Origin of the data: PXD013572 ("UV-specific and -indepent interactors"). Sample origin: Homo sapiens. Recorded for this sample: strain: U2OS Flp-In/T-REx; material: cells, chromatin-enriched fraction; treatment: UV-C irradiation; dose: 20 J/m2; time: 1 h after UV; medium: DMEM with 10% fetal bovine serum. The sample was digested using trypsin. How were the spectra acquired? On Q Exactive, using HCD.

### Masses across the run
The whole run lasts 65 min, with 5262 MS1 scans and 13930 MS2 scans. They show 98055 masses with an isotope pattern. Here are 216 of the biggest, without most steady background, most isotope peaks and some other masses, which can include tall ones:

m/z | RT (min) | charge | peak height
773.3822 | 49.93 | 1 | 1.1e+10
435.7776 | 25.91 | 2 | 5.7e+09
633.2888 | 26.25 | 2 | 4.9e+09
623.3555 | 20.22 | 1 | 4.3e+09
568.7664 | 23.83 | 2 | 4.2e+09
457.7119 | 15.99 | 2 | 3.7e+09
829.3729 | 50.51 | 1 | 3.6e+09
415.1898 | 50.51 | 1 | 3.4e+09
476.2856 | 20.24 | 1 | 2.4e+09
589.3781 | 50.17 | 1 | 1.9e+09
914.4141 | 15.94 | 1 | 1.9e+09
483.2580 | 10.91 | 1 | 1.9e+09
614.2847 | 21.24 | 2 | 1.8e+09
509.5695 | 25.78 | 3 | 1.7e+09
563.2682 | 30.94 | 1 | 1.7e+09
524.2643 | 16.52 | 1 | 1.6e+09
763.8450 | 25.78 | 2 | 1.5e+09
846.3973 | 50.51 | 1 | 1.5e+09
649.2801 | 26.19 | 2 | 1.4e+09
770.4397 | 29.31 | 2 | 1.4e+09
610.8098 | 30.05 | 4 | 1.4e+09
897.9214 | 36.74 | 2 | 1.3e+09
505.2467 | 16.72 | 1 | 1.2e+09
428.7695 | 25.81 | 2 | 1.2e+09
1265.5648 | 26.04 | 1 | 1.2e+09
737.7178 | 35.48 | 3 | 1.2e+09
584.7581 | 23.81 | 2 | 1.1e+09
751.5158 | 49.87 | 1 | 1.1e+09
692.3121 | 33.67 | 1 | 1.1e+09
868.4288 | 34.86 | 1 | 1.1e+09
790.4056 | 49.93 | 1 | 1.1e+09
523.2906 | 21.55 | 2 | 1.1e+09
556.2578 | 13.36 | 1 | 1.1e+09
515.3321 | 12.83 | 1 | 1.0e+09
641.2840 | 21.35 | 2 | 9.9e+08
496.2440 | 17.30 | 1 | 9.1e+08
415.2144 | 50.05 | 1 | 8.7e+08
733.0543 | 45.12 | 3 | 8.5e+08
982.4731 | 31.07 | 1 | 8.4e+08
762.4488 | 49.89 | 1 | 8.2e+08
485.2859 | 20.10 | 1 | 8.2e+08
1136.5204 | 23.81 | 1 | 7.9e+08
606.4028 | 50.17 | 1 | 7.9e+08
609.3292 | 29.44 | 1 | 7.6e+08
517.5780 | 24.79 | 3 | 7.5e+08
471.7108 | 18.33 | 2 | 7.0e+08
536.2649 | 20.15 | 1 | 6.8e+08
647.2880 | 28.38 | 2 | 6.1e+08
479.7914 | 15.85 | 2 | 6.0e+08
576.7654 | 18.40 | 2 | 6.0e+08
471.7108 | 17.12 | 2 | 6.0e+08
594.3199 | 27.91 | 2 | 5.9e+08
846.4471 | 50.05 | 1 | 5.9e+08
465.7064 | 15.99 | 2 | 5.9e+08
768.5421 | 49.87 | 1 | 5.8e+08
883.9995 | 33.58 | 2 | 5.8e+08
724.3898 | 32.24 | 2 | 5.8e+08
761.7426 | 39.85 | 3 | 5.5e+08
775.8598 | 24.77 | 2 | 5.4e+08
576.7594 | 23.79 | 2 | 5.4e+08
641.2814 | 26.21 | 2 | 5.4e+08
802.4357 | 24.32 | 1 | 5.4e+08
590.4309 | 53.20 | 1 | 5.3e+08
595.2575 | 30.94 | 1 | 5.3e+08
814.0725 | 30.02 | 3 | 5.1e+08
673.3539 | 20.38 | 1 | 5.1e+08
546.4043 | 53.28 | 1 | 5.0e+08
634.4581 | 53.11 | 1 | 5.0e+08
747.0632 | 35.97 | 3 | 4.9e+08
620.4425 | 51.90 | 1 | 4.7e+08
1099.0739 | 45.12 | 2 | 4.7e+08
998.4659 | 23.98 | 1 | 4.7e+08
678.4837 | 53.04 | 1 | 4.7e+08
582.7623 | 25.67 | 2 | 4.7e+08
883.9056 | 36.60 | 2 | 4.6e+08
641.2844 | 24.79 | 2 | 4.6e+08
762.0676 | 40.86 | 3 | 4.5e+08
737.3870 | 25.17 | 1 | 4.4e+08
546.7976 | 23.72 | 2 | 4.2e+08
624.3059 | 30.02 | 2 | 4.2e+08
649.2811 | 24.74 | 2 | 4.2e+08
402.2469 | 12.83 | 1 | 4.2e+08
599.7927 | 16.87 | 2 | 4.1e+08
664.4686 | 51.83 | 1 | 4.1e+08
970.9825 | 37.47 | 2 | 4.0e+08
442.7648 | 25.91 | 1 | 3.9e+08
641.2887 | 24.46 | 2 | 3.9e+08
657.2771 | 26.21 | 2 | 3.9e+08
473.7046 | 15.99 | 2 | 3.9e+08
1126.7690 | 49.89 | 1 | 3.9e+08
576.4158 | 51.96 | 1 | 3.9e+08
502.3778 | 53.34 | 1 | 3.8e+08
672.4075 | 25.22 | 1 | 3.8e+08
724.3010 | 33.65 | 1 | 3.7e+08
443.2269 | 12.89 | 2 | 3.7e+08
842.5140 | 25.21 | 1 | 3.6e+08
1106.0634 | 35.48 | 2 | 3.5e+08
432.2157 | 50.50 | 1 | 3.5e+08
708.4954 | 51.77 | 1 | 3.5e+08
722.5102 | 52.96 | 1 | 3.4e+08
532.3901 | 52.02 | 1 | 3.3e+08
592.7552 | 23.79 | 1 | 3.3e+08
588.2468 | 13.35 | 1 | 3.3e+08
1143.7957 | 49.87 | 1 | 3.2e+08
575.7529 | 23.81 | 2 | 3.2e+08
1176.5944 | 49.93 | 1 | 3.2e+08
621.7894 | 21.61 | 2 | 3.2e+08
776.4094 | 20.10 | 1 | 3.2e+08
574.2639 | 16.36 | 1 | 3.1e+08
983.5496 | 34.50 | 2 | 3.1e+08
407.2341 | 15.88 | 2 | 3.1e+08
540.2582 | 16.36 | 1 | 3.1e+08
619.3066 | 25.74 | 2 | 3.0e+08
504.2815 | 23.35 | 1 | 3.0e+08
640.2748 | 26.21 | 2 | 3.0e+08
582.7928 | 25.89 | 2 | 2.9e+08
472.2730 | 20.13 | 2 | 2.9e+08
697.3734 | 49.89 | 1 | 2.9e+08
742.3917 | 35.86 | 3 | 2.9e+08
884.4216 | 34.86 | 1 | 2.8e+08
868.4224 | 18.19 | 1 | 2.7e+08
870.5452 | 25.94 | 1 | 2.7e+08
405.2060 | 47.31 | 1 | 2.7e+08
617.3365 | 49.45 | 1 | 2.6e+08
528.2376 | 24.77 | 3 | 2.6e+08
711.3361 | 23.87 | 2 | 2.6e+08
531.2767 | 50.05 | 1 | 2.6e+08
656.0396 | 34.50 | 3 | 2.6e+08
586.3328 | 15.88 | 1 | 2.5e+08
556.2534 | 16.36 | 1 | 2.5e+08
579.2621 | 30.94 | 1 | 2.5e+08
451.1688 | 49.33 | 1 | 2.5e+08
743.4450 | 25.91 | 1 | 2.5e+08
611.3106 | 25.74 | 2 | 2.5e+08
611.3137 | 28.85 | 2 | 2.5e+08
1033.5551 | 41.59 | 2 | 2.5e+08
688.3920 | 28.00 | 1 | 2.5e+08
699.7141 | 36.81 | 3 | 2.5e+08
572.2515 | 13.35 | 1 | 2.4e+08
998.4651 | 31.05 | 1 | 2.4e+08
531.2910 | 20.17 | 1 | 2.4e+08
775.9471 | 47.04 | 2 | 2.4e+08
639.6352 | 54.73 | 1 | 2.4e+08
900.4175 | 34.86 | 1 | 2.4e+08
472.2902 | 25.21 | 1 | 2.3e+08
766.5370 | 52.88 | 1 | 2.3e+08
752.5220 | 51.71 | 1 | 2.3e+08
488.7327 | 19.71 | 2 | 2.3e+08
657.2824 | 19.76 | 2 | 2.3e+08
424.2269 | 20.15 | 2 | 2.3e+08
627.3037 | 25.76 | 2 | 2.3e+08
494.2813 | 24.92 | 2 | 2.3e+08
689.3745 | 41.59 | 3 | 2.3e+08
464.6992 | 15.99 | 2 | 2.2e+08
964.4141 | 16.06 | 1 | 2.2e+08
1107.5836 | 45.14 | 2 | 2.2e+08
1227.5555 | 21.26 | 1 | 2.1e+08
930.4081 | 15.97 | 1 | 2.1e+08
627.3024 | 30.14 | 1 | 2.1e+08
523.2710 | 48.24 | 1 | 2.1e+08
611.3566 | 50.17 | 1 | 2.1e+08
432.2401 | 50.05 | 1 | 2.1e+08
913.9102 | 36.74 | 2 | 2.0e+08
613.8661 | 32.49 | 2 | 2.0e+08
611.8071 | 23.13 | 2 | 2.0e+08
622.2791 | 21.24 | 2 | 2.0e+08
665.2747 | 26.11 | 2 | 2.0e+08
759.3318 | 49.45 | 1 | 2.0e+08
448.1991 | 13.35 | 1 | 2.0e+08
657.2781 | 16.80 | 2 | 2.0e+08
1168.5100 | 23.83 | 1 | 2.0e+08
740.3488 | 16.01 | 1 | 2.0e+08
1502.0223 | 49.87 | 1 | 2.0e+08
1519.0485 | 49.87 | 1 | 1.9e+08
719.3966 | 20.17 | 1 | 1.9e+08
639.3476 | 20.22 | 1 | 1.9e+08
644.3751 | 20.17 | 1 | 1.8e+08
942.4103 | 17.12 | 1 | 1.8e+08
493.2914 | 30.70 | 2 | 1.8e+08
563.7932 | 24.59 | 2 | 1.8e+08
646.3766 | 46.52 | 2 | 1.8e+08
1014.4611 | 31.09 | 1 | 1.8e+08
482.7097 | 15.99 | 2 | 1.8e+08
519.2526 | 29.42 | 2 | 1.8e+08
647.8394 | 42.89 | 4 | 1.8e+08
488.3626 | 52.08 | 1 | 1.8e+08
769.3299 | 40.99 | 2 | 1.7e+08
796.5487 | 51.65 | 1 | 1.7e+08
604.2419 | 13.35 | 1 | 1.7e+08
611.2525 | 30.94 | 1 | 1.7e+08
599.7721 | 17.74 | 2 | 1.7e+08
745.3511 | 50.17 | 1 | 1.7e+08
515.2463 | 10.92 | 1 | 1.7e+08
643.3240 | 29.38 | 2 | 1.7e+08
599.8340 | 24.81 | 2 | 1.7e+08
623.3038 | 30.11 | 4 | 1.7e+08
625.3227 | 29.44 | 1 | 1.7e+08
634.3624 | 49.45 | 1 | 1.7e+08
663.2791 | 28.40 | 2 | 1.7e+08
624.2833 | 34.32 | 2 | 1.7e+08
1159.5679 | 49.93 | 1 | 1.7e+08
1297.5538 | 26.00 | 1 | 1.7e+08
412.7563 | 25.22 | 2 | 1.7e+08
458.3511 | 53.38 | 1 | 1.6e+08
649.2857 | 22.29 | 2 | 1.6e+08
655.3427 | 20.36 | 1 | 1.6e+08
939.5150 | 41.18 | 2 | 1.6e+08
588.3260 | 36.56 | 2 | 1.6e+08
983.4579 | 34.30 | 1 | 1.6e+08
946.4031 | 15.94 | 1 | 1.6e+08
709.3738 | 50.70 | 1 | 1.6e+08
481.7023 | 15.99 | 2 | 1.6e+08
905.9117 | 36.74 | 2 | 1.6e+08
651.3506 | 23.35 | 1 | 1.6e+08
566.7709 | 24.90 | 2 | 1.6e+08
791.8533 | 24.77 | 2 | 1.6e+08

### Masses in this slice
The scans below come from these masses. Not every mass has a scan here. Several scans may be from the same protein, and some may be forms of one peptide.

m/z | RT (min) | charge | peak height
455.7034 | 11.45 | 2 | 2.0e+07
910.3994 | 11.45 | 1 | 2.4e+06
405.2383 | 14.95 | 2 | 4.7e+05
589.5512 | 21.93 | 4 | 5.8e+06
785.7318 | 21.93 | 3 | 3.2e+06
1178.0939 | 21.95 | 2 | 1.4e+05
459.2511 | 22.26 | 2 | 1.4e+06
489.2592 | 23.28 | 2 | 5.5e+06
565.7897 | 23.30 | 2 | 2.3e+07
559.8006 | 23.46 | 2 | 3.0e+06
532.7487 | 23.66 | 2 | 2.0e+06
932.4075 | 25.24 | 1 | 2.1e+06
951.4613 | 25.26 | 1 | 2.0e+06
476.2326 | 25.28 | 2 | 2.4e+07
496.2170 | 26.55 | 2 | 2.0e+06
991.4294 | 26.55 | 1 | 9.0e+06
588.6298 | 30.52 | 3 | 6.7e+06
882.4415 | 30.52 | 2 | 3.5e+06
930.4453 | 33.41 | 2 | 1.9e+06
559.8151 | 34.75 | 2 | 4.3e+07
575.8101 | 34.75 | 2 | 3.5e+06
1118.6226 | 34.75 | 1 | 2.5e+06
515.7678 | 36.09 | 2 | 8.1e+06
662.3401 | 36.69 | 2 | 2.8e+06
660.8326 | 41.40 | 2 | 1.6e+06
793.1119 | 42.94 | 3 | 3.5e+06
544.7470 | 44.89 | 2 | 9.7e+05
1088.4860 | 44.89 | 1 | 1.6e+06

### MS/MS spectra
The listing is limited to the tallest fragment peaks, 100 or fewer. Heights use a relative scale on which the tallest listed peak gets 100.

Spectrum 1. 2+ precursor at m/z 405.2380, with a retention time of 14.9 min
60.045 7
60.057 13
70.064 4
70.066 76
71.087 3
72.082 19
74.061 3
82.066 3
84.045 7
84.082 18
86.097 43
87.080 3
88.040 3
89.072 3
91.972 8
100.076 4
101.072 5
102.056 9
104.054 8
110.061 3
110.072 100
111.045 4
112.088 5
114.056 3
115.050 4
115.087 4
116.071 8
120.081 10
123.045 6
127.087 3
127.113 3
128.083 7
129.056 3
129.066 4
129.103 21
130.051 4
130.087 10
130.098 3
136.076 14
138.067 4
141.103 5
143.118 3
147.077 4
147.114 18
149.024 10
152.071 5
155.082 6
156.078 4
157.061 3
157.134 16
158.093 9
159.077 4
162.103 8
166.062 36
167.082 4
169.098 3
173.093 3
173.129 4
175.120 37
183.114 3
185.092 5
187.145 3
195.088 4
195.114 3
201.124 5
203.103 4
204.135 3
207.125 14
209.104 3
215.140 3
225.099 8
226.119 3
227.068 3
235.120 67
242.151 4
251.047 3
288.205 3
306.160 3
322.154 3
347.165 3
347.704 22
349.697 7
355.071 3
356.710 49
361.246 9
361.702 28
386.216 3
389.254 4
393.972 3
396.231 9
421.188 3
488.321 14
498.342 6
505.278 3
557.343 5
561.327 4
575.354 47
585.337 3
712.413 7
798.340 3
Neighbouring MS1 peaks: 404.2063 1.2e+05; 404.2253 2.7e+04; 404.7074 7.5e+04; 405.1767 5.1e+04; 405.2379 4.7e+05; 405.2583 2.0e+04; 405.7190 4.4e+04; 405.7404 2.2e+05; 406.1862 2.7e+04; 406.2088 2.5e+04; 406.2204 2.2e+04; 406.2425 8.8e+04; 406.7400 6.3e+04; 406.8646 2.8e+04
Annotated peaks: 175.120 is y1, 288.205 is y2, 389.254 is y3, 488.321 is y4, 575.354 is y5, 712.413 is y6, 356.710 is y6(2+), 235.120 is b2, 322.154 is b3, 158.093 is y1-NH3, 557.343 is y5-H2O, 347.704 is y6-H2O(2+), 70.066 is a1, 207.125 is a2, 396.231 is precursor-H2O(2+), 173.129 is internal VT-CO, 183.114 is internal VT-H2O, 187.145 is internal TL-CO, 201.124 is internal VT, 215.140 is internal TL, 225.099 is internal HS, 60.045 is Imm-S, 70.064 is Imm-P, 72.082 is Imm-V, 74.061 is Imm-T, 86.097 is Imm-L/I, 110.072 is Imm-H, 112.088 is Imm-R-NH3
Proposed sequence: PHSVTLR
P(correct): 99%

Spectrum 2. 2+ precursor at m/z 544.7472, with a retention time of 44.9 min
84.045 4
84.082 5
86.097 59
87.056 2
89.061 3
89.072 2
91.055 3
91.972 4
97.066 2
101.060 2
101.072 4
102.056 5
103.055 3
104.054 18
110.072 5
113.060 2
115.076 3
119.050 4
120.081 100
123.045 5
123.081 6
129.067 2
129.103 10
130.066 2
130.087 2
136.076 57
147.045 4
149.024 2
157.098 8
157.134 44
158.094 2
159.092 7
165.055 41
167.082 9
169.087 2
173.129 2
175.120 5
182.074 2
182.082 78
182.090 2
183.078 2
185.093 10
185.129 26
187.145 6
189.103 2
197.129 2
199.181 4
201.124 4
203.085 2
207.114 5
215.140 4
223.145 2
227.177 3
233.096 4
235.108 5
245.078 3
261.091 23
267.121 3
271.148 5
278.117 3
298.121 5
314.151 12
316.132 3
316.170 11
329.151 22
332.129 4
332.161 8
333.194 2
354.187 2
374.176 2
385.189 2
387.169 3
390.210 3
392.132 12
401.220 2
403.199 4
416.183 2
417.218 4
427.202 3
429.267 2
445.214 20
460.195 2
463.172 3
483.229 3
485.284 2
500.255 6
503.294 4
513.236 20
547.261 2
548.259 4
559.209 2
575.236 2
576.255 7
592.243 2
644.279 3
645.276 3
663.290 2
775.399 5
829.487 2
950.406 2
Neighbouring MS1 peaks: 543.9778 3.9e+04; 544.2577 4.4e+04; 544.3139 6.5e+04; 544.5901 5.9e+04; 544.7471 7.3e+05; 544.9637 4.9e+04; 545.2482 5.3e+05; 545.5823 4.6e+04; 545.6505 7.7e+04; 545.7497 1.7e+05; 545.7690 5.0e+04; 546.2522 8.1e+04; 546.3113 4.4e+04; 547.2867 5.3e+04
Annotated peaks: 182.082 is y1, 329.151 is y2, 416.183 is y3, 513.236 is y4, 644.279 is y5, 185.129 is b2, 316.170 is b3, 445.214 is b4, 576.255 is b5, 427.202 is b4-H2O, 157.134 is a2, 417.218 is a4, 548.259 is a5, 157.098 is internal PS-CO, 167.082 is internal PS-H2O, 185.093 is internal PS, 207.114 is internal SF-CO, 233.096 is internal ME-CO, 235.108 is internal SF, 261.091 is internal ME, 298.121 is internal MPS-H2O, 314.151 is internal PSF-H2O, 316.132 is internal MPS, 332.161 is internal PSF, 374.176 is internal IME, 392.132 is internal MEM, 84.045 is Imm-E-H2O, 86.097 is Imm-L/I, 102.056 is Imm-E, 104.054 is Imm-M, 120.081 is Imm-F, 136.076 is Imm-Y
Proposed sequence: AIMEMPSFY
P(correct): 99%

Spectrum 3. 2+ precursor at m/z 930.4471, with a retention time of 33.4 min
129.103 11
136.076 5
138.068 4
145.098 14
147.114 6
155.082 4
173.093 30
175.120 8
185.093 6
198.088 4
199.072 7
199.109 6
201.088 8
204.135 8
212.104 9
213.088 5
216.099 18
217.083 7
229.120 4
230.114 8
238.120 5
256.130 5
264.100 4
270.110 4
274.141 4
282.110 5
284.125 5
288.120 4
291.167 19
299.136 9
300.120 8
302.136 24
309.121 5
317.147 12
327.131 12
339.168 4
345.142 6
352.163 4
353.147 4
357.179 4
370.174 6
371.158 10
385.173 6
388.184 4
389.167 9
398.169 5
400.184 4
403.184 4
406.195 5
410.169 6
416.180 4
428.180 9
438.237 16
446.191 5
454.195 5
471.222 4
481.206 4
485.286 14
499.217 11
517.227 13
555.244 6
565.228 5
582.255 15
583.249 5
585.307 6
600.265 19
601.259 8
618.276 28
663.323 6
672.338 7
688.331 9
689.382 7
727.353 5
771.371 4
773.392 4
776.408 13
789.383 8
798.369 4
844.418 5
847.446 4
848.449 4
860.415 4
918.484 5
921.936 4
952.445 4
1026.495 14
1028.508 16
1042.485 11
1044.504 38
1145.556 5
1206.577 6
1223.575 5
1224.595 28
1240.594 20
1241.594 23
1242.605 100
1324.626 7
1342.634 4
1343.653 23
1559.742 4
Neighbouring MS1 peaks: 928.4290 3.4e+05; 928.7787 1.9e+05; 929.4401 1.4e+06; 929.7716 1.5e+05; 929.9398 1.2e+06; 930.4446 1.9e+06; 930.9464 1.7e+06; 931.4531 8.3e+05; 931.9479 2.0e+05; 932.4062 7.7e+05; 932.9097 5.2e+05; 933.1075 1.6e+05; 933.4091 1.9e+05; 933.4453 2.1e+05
Annotated peaks: 147.114 is y1, 204.135 is y2, 291.167 is y3, 438.237 is y4, 585.307 is y5, 672.338 is y6, 773.392 is y7, 844.418 is y8, 1044.504 is y10, 1145.556 is y11, 1242.605 is y12, 1343.653 is y13, 173.093 is b2, 302.136 is b3, 389.167 is b4, 517.227 is b5, 618.276 is b6, 129.103 is y1-H2O, 1026.495 is y10-H2O, 1224.595 is y12-H2O, 663.323 is y13-H2O(2+), 727.353 is y14-H2O(2+), 155.082 is b2-H2O, 284.125 is b3-H2O, 371.158 is b4-H2O, 499.217 is b5-H2O, 600.265 is b6-H2O, 798.369 is b8-H2O, 145.098 is a2, 274.141 is a3, 198.088 is internal SQ-H2O, 199.072 is internal ES-H2O, 199.109 is internal TP, 201.088 is internal AE, 212.104 is internal QT-H2O, 216.099 is internal SQ, 217.083 is internal ES, 230.114 is internal QT, 270.110 is internal AES-H2O, 288.120 is internal AES, 299.136 is internal SQT-H2O, 317.147 is internal SQT, 327.131 is internal ESQ-H2O, 345.142 is internal ESQ, 416.180 is internal AESQ, 446.191 is internal ESQT
Proposed sequence: TAESQTPTP(+15.99)SATSFFSGK
P(correct): 30%

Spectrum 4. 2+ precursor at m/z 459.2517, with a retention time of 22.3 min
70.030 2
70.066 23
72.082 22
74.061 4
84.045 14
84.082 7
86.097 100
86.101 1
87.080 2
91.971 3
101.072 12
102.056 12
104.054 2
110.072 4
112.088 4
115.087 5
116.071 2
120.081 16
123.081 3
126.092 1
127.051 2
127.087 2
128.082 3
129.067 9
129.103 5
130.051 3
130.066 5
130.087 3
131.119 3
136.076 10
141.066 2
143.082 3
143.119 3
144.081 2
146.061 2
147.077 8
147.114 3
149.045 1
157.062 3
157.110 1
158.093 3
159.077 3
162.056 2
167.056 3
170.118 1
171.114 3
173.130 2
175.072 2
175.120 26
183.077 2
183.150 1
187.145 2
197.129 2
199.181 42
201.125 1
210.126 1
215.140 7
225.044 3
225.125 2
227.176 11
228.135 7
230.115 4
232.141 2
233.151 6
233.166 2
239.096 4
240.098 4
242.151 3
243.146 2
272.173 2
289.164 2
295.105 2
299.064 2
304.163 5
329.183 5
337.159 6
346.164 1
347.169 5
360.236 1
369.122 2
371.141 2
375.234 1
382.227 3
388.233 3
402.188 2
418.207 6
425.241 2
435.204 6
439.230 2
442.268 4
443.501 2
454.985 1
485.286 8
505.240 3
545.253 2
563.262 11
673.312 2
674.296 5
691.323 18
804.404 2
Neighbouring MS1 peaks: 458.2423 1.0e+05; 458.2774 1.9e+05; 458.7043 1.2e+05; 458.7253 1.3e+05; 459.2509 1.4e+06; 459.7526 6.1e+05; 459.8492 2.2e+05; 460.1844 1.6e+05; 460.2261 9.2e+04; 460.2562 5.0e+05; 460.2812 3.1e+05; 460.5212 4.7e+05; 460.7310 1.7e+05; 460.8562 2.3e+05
Annotated peaks: 175.120 is y1, 304.163 is y2, 435.204 is y3, 563.262 is y4, 691.323 is y5, 346.164 is y5(2+), 804.404 is y6, 227.176 is b2, 157.110 is y1-H2O, 158.093 is y1-NH3, 545.253 is y4-H2O, 673.312 is y5-H2O, 674.296 is y5-NH3, 337.159 is y5-H2O(2+), 199.181 is a2, 242.151 is internal LQ, 84.045 is Imm-E-H2O, 86.097 is Imm-L/I, 101.072 is Imm-Q, 102.056 is Imm-E, 104.054 is Imm-M, 112.088 is Imm-R-NH3
Proposed sequence: LLQQMER
P(correct): 99%

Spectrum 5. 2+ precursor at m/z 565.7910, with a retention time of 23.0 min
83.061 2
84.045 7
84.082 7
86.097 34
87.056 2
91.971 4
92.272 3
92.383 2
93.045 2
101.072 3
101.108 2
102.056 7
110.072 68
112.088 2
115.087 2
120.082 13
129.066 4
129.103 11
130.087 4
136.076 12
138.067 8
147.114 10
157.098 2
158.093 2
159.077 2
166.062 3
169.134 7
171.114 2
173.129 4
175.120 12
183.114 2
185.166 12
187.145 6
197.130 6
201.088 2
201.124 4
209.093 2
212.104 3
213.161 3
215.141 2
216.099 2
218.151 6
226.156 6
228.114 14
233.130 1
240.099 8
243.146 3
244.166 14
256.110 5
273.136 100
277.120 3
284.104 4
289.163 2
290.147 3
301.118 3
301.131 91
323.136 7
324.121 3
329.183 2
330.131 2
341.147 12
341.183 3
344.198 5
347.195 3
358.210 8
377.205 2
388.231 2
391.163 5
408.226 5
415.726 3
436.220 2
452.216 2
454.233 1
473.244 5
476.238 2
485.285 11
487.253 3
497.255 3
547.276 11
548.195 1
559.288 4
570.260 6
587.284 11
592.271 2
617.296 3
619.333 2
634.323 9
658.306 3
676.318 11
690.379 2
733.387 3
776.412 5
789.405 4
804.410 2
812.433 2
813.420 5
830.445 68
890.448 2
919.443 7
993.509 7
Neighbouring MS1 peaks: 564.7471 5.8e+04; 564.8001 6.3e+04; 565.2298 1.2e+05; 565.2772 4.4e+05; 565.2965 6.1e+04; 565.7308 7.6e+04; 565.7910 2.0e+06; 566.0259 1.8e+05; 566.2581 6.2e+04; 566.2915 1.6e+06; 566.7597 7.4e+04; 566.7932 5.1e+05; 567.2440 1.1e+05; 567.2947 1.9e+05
Annotated peaks: 147.114 is y1, 244.166 is y2, 358.210 is y3, 487.253 is y4, 634.323 is y5, 733.387 is y6, 830.445 is y7, 415.726 is y7(2+), 993.509 is y8, 301.131 is b2, 497.255 is b4, 129.103 is y1-H2O, 130.087 is y1-NH3, 226.156 is y2-H2O, 341.183 is y3-NH3, 617.296 is y5-NH3, 812.433 is y7-H2O, 813.420 is y7-NH3, 273.136 is a2, 169.134 is internal PV-CO, 197.130 is internal PV, 212.104 is internal NP, 277.120 is internal FE, 323.136 is internal ENP-H2O, 341.147 is internal ENP, 344.198 is internal PVF, 391.163 is internal FEN, 473.244 is internal PVFE, 587.284 is internal PVFEN, 84.045 is Imm-E-H2O, 84.082 is Imm-K-NH3, 87.056 is Imm-N, 101.108 is Imm-K, 102.056 is Imm-E, 110.072 is Imm-H, 120.082 is Imm-F, 136.076 is Imm-Y
Proposed sequence: HYPVFENPK
P(correct): 99%

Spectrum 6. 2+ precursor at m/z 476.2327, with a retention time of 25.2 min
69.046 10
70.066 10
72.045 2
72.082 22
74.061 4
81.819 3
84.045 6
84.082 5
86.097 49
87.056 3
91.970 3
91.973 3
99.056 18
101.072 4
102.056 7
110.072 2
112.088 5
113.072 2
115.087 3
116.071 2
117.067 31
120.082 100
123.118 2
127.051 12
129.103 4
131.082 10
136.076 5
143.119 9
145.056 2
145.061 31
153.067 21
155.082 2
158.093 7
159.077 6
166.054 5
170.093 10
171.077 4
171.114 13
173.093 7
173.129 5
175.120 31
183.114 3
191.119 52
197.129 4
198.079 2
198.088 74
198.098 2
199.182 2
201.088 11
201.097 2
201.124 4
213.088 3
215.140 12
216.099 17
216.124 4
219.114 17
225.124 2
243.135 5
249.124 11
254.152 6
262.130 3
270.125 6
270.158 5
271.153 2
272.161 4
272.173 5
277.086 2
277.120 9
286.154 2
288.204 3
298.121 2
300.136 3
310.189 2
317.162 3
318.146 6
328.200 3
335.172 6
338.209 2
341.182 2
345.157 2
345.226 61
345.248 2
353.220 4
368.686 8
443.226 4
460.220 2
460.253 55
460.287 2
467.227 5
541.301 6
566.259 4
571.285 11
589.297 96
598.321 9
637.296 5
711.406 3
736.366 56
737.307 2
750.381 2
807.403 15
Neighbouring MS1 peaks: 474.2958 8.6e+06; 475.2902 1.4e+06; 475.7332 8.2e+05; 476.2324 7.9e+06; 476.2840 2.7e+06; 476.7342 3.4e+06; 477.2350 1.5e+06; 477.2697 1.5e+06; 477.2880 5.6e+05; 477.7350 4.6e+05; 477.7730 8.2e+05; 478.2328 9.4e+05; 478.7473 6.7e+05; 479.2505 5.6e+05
Annotated peaks: 175.120 is y1, 288.204 is y2, 345.226 is y3, 460.253 is y4, 589.297 is y5, 736.366 is y6, 368.686 is y6(2+), 807.403 is y7, 145.061 is b2, 216.099 is b3, 158.093 is y1-NH3, 328.200 is y3-NH3, 443.226 is y4-NH3, 571.285 is y5-H2O, 127.051 is b2-H2O, 198.088 is b3-H2O, 345.157 is b4-H2O, 117.067 is a2, 467.227 is precursor-H2O(2+), 131.082 is internal SA-CO, 143.119 is internal GL-CO, 159.077 is internal SA, 171.114 is internal GL, 191.119 is internal AF-CO, 219.114 is internal AF, 249.124 is internal FE-CO, 277.120 is internal FE, 84.045 is Imm-E-H2O, 86.097 is Imm-L/I, 102.056 is Imm-E, 112.088 is Imm-R-NH3, 120.082 is Imm-F
Proposed sequence: GSAFEDGLR
P(correct): 99%

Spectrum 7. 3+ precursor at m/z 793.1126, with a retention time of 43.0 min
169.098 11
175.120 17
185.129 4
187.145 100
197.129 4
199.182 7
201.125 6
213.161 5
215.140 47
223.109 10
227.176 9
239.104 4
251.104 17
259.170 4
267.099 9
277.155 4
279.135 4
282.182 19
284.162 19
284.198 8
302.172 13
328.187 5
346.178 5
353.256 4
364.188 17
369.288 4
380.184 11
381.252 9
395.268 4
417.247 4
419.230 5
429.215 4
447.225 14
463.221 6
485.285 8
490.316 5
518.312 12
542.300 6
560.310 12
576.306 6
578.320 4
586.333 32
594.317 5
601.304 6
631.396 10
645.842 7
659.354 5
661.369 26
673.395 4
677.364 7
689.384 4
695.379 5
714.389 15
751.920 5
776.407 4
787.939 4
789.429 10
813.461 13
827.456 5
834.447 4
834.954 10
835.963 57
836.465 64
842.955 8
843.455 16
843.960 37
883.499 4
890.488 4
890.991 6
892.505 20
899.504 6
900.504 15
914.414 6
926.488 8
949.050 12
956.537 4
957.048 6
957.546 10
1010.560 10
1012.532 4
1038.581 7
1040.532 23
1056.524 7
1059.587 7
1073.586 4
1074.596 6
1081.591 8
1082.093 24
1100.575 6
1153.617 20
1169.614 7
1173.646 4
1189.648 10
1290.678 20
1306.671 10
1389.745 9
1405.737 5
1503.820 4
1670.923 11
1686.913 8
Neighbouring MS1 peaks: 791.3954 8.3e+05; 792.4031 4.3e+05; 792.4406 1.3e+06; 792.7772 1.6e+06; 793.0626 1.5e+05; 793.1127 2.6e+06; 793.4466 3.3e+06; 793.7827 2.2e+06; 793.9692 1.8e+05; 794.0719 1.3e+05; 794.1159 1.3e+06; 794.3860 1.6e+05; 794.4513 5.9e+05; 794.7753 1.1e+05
Annotated peaks: 175.120 is y1, 417.247 is y3, 661.369 is y5, 789.429 is y6, 926.488 is y7, 1040.532 is y8, 1153.617 is y9, 1290.678 is y10, 645.842 is y10(2+), 1389.745 is y11, 695.379 is y11(2+), 751.920 is y12(2+), 1686.913 is y14, 843.960 is y14(2+), 900.504 is y15(2+), 957.048 is y16(2+), 1038.581 is y17(2+), 1082.093 is y18(2+), 215.140 is b2, 302.172 is b3, 578.320 is b5, 834.954 is y14-H2O(2+), 1073.586 is y18-NH3(2+), 197.129 is b2-H2O, 284.162 is b3-H2O, 447.225 is b4-H2O, 560.310 is b5-H2O, 673.395 is b6-H2O, 187.145 is a2, 185.129 is internal AI, 199.182 is internal LL-CO, 201.125 is internal LS, 213.161 is internal IV, 223.109 is internal SY-CO, 227.176 is internal LL, 251.104 is internal SY, 277.155 is internal YL, 284.198 is internal AIV, 346.178 is internal LSY-H2O, 364.188 is internal LSY, 957.546 is y16(2+) isotope
Proposed sequence: TLSYLLP(+15.99)AIVHINHQPFLER
P(correct): 70%

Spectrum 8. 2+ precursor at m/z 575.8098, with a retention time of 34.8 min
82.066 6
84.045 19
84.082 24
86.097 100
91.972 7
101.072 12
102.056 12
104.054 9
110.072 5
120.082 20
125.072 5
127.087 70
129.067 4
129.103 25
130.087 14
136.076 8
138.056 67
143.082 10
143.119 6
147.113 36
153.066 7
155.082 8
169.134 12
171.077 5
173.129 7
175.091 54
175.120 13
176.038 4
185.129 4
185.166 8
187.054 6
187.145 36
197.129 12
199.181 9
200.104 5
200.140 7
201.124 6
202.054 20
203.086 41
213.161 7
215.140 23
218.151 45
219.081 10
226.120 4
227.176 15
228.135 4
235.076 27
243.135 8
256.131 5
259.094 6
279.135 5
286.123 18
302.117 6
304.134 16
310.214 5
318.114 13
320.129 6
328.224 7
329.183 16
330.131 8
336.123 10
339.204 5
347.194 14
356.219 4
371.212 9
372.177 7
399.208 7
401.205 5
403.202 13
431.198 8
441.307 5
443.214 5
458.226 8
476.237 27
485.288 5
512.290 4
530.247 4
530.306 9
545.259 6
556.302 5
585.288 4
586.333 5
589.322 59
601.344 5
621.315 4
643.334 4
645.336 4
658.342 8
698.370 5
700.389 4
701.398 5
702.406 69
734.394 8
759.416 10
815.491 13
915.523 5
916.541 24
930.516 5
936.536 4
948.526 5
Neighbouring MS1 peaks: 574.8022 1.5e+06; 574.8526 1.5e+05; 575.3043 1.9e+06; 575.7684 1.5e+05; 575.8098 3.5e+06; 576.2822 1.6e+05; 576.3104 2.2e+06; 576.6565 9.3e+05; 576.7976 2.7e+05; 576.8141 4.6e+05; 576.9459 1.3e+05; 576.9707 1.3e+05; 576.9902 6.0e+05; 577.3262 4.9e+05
Annotated peaks: 147.113 is y1, 218.151 is y2, 347.194 is y3, 476.237 is y4, 589.322 is y5, 702.406 is y6, 815.491 is y7, 916.541 is y8, 235.076 is b2, 336.123 is b3, 129.103 is y1-H2O, 130.087 is y1-NH3, 200.140 is y2-H2O, 201.124 is y2-NH3, 329.183 is y3-H2O, 458.226 is y4-H2O, 318.114 is b3-H2O, 431.198 is b4-H2O, 310.214 is internal TIL-H2O, 328.224 is internal TIL, 330.131 is internal EEA, 356.219 is internal LLE, 372.177 is internal LEE, 441.307 is internal TILL, 443.214 is internal LEEA, 84.045 is Imm-E-H2O, 84.082 is Imm-K-NH3, 86.097 is Imm-L/I, 102.056 is Imm-E, 104.054 is Imm-M
Proposed sequence: AM(+31.99)TILLEEAK
P(correct): 70%

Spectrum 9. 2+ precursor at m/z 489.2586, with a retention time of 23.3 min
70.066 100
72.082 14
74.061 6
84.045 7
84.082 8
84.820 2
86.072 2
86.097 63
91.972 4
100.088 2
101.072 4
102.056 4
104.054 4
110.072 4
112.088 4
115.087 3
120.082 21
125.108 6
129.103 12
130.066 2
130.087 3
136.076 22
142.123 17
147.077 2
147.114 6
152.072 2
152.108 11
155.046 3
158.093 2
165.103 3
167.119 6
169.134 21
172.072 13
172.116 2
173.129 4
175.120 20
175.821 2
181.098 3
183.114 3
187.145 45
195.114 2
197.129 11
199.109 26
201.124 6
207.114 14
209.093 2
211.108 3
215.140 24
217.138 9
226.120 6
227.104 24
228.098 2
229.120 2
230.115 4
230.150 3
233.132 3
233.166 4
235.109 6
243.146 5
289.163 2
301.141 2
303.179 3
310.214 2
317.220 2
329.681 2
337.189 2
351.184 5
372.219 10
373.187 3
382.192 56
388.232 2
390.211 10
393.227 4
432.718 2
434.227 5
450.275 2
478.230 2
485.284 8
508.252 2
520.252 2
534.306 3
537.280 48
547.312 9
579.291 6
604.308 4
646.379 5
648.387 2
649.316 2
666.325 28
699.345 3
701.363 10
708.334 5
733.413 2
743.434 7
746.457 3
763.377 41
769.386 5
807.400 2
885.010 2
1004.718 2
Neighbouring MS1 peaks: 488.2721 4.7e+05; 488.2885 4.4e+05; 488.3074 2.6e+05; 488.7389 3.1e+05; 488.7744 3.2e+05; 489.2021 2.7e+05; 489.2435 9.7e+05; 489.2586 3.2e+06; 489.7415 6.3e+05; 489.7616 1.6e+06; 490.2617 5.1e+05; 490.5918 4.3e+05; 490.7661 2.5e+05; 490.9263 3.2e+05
Annotated peaks: 175.120 is y1, 303.179 is y2, 390.211 is y3, 537.280 is y4, 666.325 is y5, 763.377 is y6, 382.192 is y6(2+), 432.718 is y7(2+), 215.140 is b2, 158.093 is y1-NH3, 373.187 is y3-NH3, 520.252 is y4-NH3, 197.129 is b2-H2O, 187.145 is a2, 181.098 is internal TP-H2O, 199.109 is internal TP, 207.114 is internal FS-CO, 209.093 is internal PE-H2O, 227.104 is internal PE, 235.109 is internal FS, 70.066 is Imm-P, 74.061 is Imm-T, 84.045 is Imm-E-H2O, 86.097 is Imm-L/I, 101.072 is Imm-Q, 102.056 is Imm-E, 112.088 is Imm-R-NH3, 120.082 is Imm-F
Proposed sequence: LTPEFSQR
P(correct): 99%

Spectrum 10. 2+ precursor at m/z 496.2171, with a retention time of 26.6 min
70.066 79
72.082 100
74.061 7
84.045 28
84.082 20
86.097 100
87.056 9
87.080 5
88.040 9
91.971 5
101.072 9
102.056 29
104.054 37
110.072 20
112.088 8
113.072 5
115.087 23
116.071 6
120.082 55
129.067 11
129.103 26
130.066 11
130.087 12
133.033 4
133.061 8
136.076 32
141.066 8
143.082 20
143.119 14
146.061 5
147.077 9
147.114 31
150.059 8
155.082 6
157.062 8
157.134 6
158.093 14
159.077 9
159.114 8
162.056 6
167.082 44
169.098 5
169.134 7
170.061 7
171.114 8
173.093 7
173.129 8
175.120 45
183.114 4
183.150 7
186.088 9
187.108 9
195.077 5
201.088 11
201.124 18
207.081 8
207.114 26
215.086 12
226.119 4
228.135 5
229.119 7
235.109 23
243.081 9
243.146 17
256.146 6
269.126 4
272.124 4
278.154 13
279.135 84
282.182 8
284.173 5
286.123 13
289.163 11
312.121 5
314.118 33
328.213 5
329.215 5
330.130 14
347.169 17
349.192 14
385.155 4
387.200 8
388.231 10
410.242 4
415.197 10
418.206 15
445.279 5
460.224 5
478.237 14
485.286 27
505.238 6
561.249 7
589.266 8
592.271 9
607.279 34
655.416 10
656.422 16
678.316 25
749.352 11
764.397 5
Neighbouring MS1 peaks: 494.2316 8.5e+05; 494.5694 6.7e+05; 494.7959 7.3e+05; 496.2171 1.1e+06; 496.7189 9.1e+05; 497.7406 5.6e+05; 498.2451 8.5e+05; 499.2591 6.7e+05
Annotated peaks: 147.114 is y1, 278.154 is y2, 349.192 is y3, 478.237 is y4, 607.279 is y5, 678.316 is y6, 749.352 is y7, 243.081 is b2, 314.118 is b3, 385.155 is b4, 129.103 is y1-H2O, 130.087 is y1-NH3, 460.224 is y4-H2O, 589.266 is y5-H2O, 84.045 is a1, 215.086 is a2, 286.123 is a3, 84.082 is Imm-K-NH3, 101.072 is Imm-Q, 102.056 is Imm-E, 104.054 is Imm-M
Proposed sequence: (-17.03)-QMAAEEAMK
P(correct): 99%

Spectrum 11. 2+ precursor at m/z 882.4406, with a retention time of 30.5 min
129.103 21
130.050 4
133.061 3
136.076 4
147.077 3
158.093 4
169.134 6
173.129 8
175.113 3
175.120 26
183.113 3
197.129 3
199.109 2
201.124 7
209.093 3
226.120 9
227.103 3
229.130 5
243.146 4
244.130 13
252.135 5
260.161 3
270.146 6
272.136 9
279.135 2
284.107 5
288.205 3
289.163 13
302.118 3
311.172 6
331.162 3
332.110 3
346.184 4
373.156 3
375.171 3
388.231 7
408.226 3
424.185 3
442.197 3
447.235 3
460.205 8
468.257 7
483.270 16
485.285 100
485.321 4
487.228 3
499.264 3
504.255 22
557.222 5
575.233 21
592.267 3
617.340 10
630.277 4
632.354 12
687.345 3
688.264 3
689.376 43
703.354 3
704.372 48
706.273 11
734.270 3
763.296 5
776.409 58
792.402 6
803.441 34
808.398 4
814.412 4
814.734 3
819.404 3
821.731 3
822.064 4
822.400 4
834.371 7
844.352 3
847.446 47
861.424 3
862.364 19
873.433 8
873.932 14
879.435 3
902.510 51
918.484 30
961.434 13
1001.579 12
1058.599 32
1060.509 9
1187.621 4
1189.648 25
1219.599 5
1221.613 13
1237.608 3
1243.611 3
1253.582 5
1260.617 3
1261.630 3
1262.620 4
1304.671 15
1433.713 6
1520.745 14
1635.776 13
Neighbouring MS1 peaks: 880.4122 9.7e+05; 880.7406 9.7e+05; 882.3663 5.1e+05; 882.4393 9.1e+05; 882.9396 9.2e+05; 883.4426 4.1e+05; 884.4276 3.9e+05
Annotated peaks: 175.120 is y1, 289.163 is y2, 346.184 is y3, 447.235 is y4, 504.255 is y5, 617.340 is y6, 704.372 is y7, 803.441 is y8, 902.510 is y9, 1001.579 is y10, 1058.599 is y11, 1189.648 is y12, 1304.671 is y13, 1433.713 is y14, 1520.745 is y15, 1635.776 is y16, 244.130 is b2, 331.162 is b3, 460.205 is b4, 575.233 is b5, 706.273 is b6, 763.296 is b7, 862.364 is b8, 961.434 is b9, 1060.509 is b10, 1260.617 is b12, 158.093 is y1-NH3, 272.136 is y2-NH3, 487.228 is y5-NH3, 687.345 is y7-NH3, 226.120 is b2-H2O, 227.103 is b2-NH3, 442.197 is b4-H2O, 557.222 is b5-H2O, 688.264 is b6-H2O, 844.352 is b8-H2O, 834.371 is a8, 873.433 is precursor-H2O(2+), 873.932 is precursor-NH3(2+), 173.129 is internal SL-CO, 183.113 is internal SL-H2O, 201.124 is internal SL, 332.110 is internal DSE, 1261.630 is b12 isotope
Proposed sequence: KDSEDMGVVVSLGTGNR
P(correct): 99%

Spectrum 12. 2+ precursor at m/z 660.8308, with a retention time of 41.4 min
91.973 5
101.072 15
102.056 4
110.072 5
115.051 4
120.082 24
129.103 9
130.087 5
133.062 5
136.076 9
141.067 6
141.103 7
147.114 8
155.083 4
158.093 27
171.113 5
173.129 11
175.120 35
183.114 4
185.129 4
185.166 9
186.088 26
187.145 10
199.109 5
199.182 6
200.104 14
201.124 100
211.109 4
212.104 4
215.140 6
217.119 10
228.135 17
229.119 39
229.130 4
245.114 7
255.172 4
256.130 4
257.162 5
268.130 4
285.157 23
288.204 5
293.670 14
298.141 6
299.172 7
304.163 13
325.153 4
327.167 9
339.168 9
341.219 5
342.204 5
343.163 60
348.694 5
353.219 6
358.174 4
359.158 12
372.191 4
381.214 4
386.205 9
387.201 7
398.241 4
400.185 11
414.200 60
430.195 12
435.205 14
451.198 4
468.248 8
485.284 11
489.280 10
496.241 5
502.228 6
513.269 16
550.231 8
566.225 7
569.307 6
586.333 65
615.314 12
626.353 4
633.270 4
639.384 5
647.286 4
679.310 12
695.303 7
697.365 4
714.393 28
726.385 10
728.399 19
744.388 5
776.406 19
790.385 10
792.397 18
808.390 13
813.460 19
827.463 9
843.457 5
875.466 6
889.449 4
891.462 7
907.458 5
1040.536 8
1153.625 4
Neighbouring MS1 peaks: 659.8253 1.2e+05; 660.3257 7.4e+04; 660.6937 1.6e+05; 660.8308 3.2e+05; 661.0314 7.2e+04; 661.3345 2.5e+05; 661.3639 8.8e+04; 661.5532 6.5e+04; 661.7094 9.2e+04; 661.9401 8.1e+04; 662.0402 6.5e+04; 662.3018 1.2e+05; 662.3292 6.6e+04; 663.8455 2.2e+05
Annotated peaks: nothing assigned
Proposed sequence: no peptide assigned

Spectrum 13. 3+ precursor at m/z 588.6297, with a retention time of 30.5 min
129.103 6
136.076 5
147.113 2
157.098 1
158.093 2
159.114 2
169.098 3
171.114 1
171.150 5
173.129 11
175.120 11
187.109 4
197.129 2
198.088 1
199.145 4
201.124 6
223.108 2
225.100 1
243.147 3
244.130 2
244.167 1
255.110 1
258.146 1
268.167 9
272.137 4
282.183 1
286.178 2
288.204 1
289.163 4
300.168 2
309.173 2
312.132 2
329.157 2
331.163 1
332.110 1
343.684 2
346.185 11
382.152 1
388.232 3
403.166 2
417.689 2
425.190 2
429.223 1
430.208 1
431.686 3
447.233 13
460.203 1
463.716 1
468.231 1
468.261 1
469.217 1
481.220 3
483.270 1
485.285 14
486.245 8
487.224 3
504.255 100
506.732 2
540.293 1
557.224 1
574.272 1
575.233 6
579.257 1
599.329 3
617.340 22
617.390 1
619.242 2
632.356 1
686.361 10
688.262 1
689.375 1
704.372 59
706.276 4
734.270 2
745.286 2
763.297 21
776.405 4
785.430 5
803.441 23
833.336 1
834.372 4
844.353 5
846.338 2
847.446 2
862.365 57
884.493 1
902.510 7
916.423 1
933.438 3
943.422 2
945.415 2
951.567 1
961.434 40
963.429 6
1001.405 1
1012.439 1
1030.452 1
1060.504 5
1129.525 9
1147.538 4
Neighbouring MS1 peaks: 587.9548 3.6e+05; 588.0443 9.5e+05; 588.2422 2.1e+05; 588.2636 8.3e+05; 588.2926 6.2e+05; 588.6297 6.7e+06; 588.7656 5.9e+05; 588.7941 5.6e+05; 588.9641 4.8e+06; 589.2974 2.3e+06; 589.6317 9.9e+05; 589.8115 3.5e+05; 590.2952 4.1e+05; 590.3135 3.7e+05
Same neutral mass as scan 11, in a different charge state and at about the same time. The peaks in common include that scan's y2, y3, y4, y5, y6, y7, y8 and y9.
Annotated peaks: 175.120 is y1, 289.163 is y2, 346.185 is y3, 447.233 is y4, 504.255 is y5, 617.340 is y6, 309.173 is y6(2+), 704.372 is y7, 803.441 is y8, 902.510 is y9, 244.130 is b2, 331.163 is b3, 460.203 is b4, 575.233 is b5, 706.276 is b6, 763.297 is b7, 382.152 is b7(2+), 862.365 is b8, 431.686 is b8(2+), 961.434 is b9, 481.220 is b9(2+), 1060.504 is b10, 1147.538 is b11, 574.272 is b11(2+), 158.093 is y1-NH3, 272.137 is y2-NH3, 329.157 is y3-NH3, 429.223 is y4-H2O, 430.208 is y4-NH3, 486.245 is y5-H2O, 487.224 is y5-NH3, 599.329 is y6-H2O, 300.168 is y6-H2O(2+), 686.361 is y7-H2O, 343.684 is y7-H2O(2+), 785.430 is y8-H2O, 884.493 is y9-H2O, 557.224 is b5-H2O, 688.262 is b6-H2O, 745.286 is b7-H2O, 844.353 is b8-H2O, 943.422 is b9-H2O, 1129.525 is b11-H2O, 834.372 is a8, 933.438 is a9, 129.103 is internal GV-CO, 157.098 is internal GV, 159.114 is internal VS-CO, 169.098 is internal VS-H2O, 171.114 is internal LG, 171.150 is internal VV-CO, 173.129 is internal SL-CO, 187.109 is internal VS, 199.145 is internal VV, 201.124 is internal SL, 258.146 is internal SLG, 268.167 is internal VVS-H2O, 286.178 is internal VVS, 332.110 is internal DSE, 403.166 is internal DMGV
Proposed sequence: KDSEDMGVVVSLGTGNR
P(correct): 99%

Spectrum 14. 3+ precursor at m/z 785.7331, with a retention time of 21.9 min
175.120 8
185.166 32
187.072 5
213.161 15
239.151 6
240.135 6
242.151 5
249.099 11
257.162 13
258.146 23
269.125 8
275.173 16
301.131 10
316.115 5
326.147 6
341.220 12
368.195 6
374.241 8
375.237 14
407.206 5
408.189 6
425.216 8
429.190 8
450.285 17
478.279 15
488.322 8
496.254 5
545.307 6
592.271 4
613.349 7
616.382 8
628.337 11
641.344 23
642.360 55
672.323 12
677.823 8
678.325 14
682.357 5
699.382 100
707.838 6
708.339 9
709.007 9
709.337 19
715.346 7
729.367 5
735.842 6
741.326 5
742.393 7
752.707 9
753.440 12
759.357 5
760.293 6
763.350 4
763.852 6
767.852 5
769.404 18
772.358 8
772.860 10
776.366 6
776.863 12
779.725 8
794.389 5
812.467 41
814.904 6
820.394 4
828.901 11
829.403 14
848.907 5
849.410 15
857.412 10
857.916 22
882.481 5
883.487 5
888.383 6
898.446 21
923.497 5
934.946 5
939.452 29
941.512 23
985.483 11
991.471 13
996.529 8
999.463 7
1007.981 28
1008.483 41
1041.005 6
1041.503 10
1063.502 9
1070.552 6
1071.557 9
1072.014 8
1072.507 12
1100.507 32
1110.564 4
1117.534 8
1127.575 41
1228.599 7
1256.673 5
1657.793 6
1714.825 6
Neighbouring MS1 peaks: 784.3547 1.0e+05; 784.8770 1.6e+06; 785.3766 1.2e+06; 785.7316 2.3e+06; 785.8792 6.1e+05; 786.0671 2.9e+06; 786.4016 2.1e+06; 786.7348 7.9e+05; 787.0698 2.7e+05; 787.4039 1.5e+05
Annotated peaks: 275.173 is y2, 374.241 is y3, 545.307 is y5, 642.360 is y6, 699.382 is y7, 812.467 is y8, 941.512 is y9, 1070.552 is y10, 1127.575 is y11, 628.337 is y12(2+), 729.367 is y14(2+), 1714.825 is y16, 857.916 is y16(2+), 939.452 is y17(2+), 1007.981 is y18(2+), 672.323 is y18(3+), 1072.014 is y19(2+), 752.707 is y20(3+), 213.161 is b2, 341.220 is b3, 478.279 is b4, 641.344 is b5, 769.404 is b6, 898.446 is b7, 985.483 is b8, 1100.507 is b9, 1228.599 is b10, 707.838 is b12(2+), 772.358 is b13(2+), 828.901 is b14(2+), 857.412 is b15(2+), 991.471 is b18(2+), 1041.005 is b19(2+), 257.162 is y2-H2O, 258.146 is y2-NH3, 682.357 is y7-NH3, 923.497 is y9-H2O, 849.410 is y16-NH3(2+), 999.463 is y18-NH3(2+), 1063.502 is y19-NH3(2+), 763.350 is b13-H2O(2+), 763.852 is b13-NH3(2+), 820.394 is b14-NH3(2+), 185.166 is a2, 450.285 is a4, 613.349 is a5, 1072.507 is a9, 779.725 is precursor-H2O(3+), 187.072 is internal GE, 242.151 is internal LQ, 269.125 is internal PGN, 301.131 is internal HY, 316.115 is internal GEE, 326.147 is internal GPGN, 368.195 is internal PGNV, 429.190 is internal QHY, 496.254 is internal PGNVQ, 708.339 is b12(2+) isotope, 772.860 is b13(2+) isotope, 829.403 is b14(2+) isotope, 1008.483 is y18(2+) isotope, 1041.503 is b19(2+) isotope
Proposed sequence: VLQHYQESDKGEELGPGNVQK
P(correct): 99%

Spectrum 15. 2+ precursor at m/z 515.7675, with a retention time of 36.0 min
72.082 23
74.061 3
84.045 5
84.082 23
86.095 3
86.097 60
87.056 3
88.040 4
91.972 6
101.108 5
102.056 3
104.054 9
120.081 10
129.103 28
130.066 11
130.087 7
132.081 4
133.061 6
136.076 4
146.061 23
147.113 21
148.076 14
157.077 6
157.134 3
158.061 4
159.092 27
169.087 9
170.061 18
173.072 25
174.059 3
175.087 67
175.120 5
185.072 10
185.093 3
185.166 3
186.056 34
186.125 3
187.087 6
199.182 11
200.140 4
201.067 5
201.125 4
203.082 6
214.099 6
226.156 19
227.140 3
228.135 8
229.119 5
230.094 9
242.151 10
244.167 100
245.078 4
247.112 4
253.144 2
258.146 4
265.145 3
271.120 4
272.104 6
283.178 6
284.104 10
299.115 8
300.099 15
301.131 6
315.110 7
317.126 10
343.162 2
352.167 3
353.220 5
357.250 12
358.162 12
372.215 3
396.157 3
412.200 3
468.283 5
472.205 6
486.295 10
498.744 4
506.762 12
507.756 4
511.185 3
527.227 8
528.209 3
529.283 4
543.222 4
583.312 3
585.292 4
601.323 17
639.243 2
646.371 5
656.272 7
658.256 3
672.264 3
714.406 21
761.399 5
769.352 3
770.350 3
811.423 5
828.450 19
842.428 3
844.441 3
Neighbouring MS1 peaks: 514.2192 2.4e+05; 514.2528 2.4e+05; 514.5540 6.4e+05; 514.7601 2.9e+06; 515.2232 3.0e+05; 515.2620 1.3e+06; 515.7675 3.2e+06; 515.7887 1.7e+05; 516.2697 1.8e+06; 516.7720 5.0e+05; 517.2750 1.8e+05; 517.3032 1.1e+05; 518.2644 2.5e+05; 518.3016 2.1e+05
Annotated peaks: 147.113 is y1, 244.167 is y2, 357.250 is y3, 486.295 is y4, 601.323 is y5, 714.406 is y6, 828.450 is y7, 317.126 is b2, 129.103 is y1-H2O, 130.087 is y1-NH3, 226.156 is y2-H2O, 227.140 is y2-NH3, 468.283 is y4-H2O, 583.312 is y5-H2O, 811.423 is y7-NH3, 299.115 is b2-H2O, 300.099 is b2-NH3, 412.200 is b3-H2O, 527.227 is b4-H2O, 528.209 is b4-NH3, 656.272 is b5-H2O, 769.352 is b6-H2O, 175.087 is a1, 506.762 is precursor-H2O(2+), 200.140 is internal NL-CO, 201.125 is internal LD-CO, 228.135 is internal NL, 229.119 is internal LD, 245.078 is internal DE, 343.162 is internal NLD, 358.162 is internal LDE, 472.205 is internal NLDE, 84.045 is Imm-E-H2O, 84.082 is Imm-K-NH3, 86.097 is Imm-L/I, 87.056 is Imm-N, 88.040 is Imm-D, 101.108 is Imm-K, 102.056 is Imm-E, 159.092 is Imm-W, 770.350 is b6-H2O isotope
Proposed sequence: W(+15.99)NLDELPK
P(correct): 75%

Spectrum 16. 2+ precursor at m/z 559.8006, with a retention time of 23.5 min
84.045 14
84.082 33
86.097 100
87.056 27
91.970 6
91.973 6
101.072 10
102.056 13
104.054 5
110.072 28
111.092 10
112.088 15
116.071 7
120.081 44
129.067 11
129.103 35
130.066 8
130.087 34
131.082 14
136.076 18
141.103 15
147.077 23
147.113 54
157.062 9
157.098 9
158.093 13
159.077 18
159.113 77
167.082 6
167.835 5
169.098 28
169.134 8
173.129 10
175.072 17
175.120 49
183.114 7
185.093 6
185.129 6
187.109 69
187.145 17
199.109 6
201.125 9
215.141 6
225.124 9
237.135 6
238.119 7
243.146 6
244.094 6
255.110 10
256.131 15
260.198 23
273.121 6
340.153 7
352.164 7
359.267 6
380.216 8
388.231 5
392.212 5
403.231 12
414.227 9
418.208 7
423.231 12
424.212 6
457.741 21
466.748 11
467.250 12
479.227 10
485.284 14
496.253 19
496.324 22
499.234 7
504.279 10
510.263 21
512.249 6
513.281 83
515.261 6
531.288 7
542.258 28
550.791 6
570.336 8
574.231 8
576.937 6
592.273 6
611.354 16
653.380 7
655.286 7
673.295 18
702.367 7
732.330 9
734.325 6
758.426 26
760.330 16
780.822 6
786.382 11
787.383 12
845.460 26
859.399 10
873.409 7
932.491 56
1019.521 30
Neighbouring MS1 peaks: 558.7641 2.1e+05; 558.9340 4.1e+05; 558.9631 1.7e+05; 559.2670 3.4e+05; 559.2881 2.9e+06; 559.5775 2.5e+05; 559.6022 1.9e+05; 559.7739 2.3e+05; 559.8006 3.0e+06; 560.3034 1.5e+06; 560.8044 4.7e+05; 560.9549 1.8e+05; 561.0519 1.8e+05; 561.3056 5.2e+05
Annotated peaks: 147.113 is y1, 260.198 is y2, 359.267 is y3, 496.324 is y4, 611.354 is y5, 758.426 is y6, 845.460 is y7, 423.231 is y7(2+), 932.491 is y8, 466.748 is y8(2+), 1019.521 is y9, 510.263 is y9(2+), 187.109 is b2, 760.330 is b7, 859.399 is b8, 129.103 is y1-H2O, 130.087 is y1-NH3, 414.227 is y7-H2O(2+), 457.741 is y8-H2O(2+), 169.098 is b2-H2O, 256.131 is b3-H2O, 159.113 is a2, 732.330 is a7, 550.791 is precursor-H2O(2+), 147.077 is internal SS-CO, 157.062 is internal SS-H2O, 175.072 is internal SS, 237.135 is internal HV, 352.164 is internal DHV, 499.234 is internal FDHV, 84.082 is Imm-K-NH3, 86.097 is Imm-L/I, 110.072 is Imm-H, 120.081 is Imm-F, 467.250 is y8(2+) isotope
Proposed sequence: VSSSFDHVIK
P(correct): 99%

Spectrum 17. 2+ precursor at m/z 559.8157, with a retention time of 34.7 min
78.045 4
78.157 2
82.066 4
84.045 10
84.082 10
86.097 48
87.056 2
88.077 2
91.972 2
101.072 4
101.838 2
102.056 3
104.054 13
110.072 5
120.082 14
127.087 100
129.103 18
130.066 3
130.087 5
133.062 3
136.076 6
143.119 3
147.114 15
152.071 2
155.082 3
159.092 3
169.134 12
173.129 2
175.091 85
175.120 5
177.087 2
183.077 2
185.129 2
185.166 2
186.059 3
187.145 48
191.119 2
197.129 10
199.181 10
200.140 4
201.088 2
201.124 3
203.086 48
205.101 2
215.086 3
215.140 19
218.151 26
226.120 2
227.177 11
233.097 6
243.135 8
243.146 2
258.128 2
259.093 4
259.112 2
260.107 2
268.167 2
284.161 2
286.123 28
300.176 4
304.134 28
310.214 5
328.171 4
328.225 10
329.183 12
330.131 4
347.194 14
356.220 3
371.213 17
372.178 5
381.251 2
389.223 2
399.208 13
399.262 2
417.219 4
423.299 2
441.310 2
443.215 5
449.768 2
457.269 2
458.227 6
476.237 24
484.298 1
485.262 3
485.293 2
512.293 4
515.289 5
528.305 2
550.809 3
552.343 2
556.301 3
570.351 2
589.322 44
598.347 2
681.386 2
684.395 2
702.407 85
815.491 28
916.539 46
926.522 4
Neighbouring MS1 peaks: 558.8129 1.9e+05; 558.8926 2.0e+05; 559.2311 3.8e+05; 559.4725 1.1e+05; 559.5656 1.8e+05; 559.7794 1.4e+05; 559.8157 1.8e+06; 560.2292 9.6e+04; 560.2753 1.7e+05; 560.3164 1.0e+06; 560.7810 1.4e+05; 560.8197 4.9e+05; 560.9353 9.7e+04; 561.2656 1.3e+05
Annotated peaks: 147.114 is y1, 218.151 is y2, 347.194 is y3, 476.237 is y4, 589.322 is y5, 702.407 is y6, 815.491 is y7, 916.539 is y8, 203.086 is b2, 304.134 is b3, 417.219 is b4, 129.103 is y1-H2O, 130.087 is y1-NH3, 200.140 is y2-H2O, 201.124 is y2-NH3, 329.183 is y3-H2O, 458.227 is y4-H2O, 684.395 is y6-H2O, 449.768 is y8-H2O(2+), 515.289 is y9-H2O(2+), 286.123 is b3-H2O, 399.208 is b4-H2O, 512.293 is b5-H2O, 175.091 is a2, 389.223 is a4, 550.809 is precursor-H2O(2+), 183.077 is internal EA-H2O, 187.145 is internal TI-CO, 197.129 is internal TI-H2O, 199.181 is internal IL-CO, 201.088 is internal EA, 205.101 is internal MT-CO, 215.086 is internal MT-H2O, 215.140 is internal TI, 227.177 is internal IL, 233.097 is internal MT, 243.135 is internal LE, 259.093 is internal EE, 310.214 is internal TIL-H2O, 328.225 is internal TIL, 330.131 is internal EEA, 356.220 is internal LLE, 372.178 is internal LEE, 441.310 is internal TILL, 443.215 is internal LEEA, 485.262 is internal LLEE, 84.045 is Imm-E-H2O, 84.082 is Imm-K-NH3, 86.097 is Imm-L/I, 102.056 is Imm-E, 104.054 is Imm-M
Proposed sequence: AMTILLEEAK
P(correct): 99%

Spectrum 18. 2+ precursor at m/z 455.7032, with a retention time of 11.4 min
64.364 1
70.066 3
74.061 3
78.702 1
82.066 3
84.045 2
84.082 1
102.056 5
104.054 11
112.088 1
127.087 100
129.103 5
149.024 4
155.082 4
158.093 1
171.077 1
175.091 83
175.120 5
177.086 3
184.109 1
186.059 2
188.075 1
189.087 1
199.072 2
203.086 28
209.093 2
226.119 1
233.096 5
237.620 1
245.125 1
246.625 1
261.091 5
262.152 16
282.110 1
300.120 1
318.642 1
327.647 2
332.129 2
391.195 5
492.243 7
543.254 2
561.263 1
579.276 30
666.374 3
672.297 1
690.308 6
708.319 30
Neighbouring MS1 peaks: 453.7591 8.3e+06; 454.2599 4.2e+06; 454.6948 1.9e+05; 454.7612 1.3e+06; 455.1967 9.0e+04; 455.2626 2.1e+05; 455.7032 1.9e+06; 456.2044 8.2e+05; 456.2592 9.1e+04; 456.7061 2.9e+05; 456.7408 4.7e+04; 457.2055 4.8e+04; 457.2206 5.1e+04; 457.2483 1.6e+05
Annotated peaks: 175.120 is y1, 262.152 is y2, 391.195 is y3, 492.243 is y4, 246.625 is y4(2+), 579.276 is y5, 708.319 is y6, 203.086 is b2, 332.129 is b3, 158.093 is y1-NH3, 245.125 is y2-NH3, 237.620 is y4-H2O(2+), 561.263 is y5-H2O, 690.308 is y6-H2O, 175.091 is a2, 171.077 is internal ST-H2O, 189.087 is internal ST, 233.096 is internal ME-CO, 261.091 is internal ME, 74.061 is Imm-T, 84.045 is Imm-E-H2O, 102.056 is Imm-E, 104.054 is Imm-M, 112.088 is Imm-R-NH3
Proposed sequence: AMESTESR
P(correct): 99%

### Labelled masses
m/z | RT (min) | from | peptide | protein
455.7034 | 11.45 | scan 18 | AMESTESR | ADAR
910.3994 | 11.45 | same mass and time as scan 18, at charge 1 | AMESTESR | ADAR
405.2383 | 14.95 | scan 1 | PHSVTLR | PDLIM4
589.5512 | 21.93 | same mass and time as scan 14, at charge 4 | VLQHYQESDKGEELGPGNVQK | MTCH2
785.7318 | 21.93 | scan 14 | VLQHYQESDKGEELGPGNVQK | MTCH2
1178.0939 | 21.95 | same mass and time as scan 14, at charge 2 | VLQHYQESDKGEELGPGNVQK | MTCH2
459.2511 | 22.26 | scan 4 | LLQQMER | LANCL1
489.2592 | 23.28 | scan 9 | LTPEFSQR | LANCL1
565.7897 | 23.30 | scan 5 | HYPVFENPK | ADAR
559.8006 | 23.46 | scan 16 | VSSSFDHVIK | MTCH2
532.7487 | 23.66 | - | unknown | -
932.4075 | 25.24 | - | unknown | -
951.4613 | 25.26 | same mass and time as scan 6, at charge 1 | GSAFEDGLR | ADAR
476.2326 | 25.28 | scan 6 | GSAFEDGLR | ADAR
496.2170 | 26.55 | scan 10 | (-17.03)-QMAAEEAMK | ADAR
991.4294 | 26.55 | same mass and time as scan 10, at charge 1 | (-17.03)-QMAAEEAMK | ADAR
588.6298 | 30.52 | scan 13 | KDSEDMGVVVSLGTGNR | ADAR
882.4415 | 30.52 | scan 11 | KDSEDMGVVVSLGTGNR | ADAR
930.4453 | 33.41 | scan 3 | TAESQTPTP(+15.99)SATSFFSGK (only a guess) | ADAR, if the peptide is right
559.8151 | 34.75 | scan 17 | AMTILLEEAK | ADAR
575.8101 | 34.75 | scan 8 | AM(+31.99)TILLEEAK (uncertain) | ADAR, if the peptide is right
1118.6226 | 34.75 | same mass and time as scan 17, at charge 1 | AMTILLEEAK | ADAR
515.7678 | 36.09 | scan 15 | W(+15.99)NLDELPK (uncertain) | DDX5, if the peptide is right
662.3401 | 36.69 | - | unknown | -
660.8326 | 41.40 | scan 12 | unknown | -
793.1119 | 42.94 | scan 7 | TLSYLLP(+15.99)AIVHINHQPFLER (uncertain) | DDX5, if the peptide is right
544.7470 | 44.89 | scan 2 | AIMEMPSFY | ADAR
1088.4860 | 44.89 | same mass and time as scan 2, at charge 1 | AIMEMPSFY | ADAR

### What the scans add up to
- Scans 2, 5, 6, 10, 11, 13, 17 and 18: 7 peptides of Double-stranded RNA-specific adenosine deaminase (ADAR, P55265). These scans cover residues 475-483, 565-574, 670-678, 876-892, 980-996 and 1088-1096 of its 1226 residues. Scans 3 and 8 may belong here too.
- Scans 4 and 9: 2 peptides of Glutathione S-transferase LANCL1 (LANCL1, O43813). These scans cover residues 28-35 and 43-49 of its 399 residues.
- Scans 14 and 16: 2 peptides of Mitochondrial carrier homolog 2 (MTCH2, Q9Y6C9). These scans cover residues 91-111 and 113-122 of its 303 residues.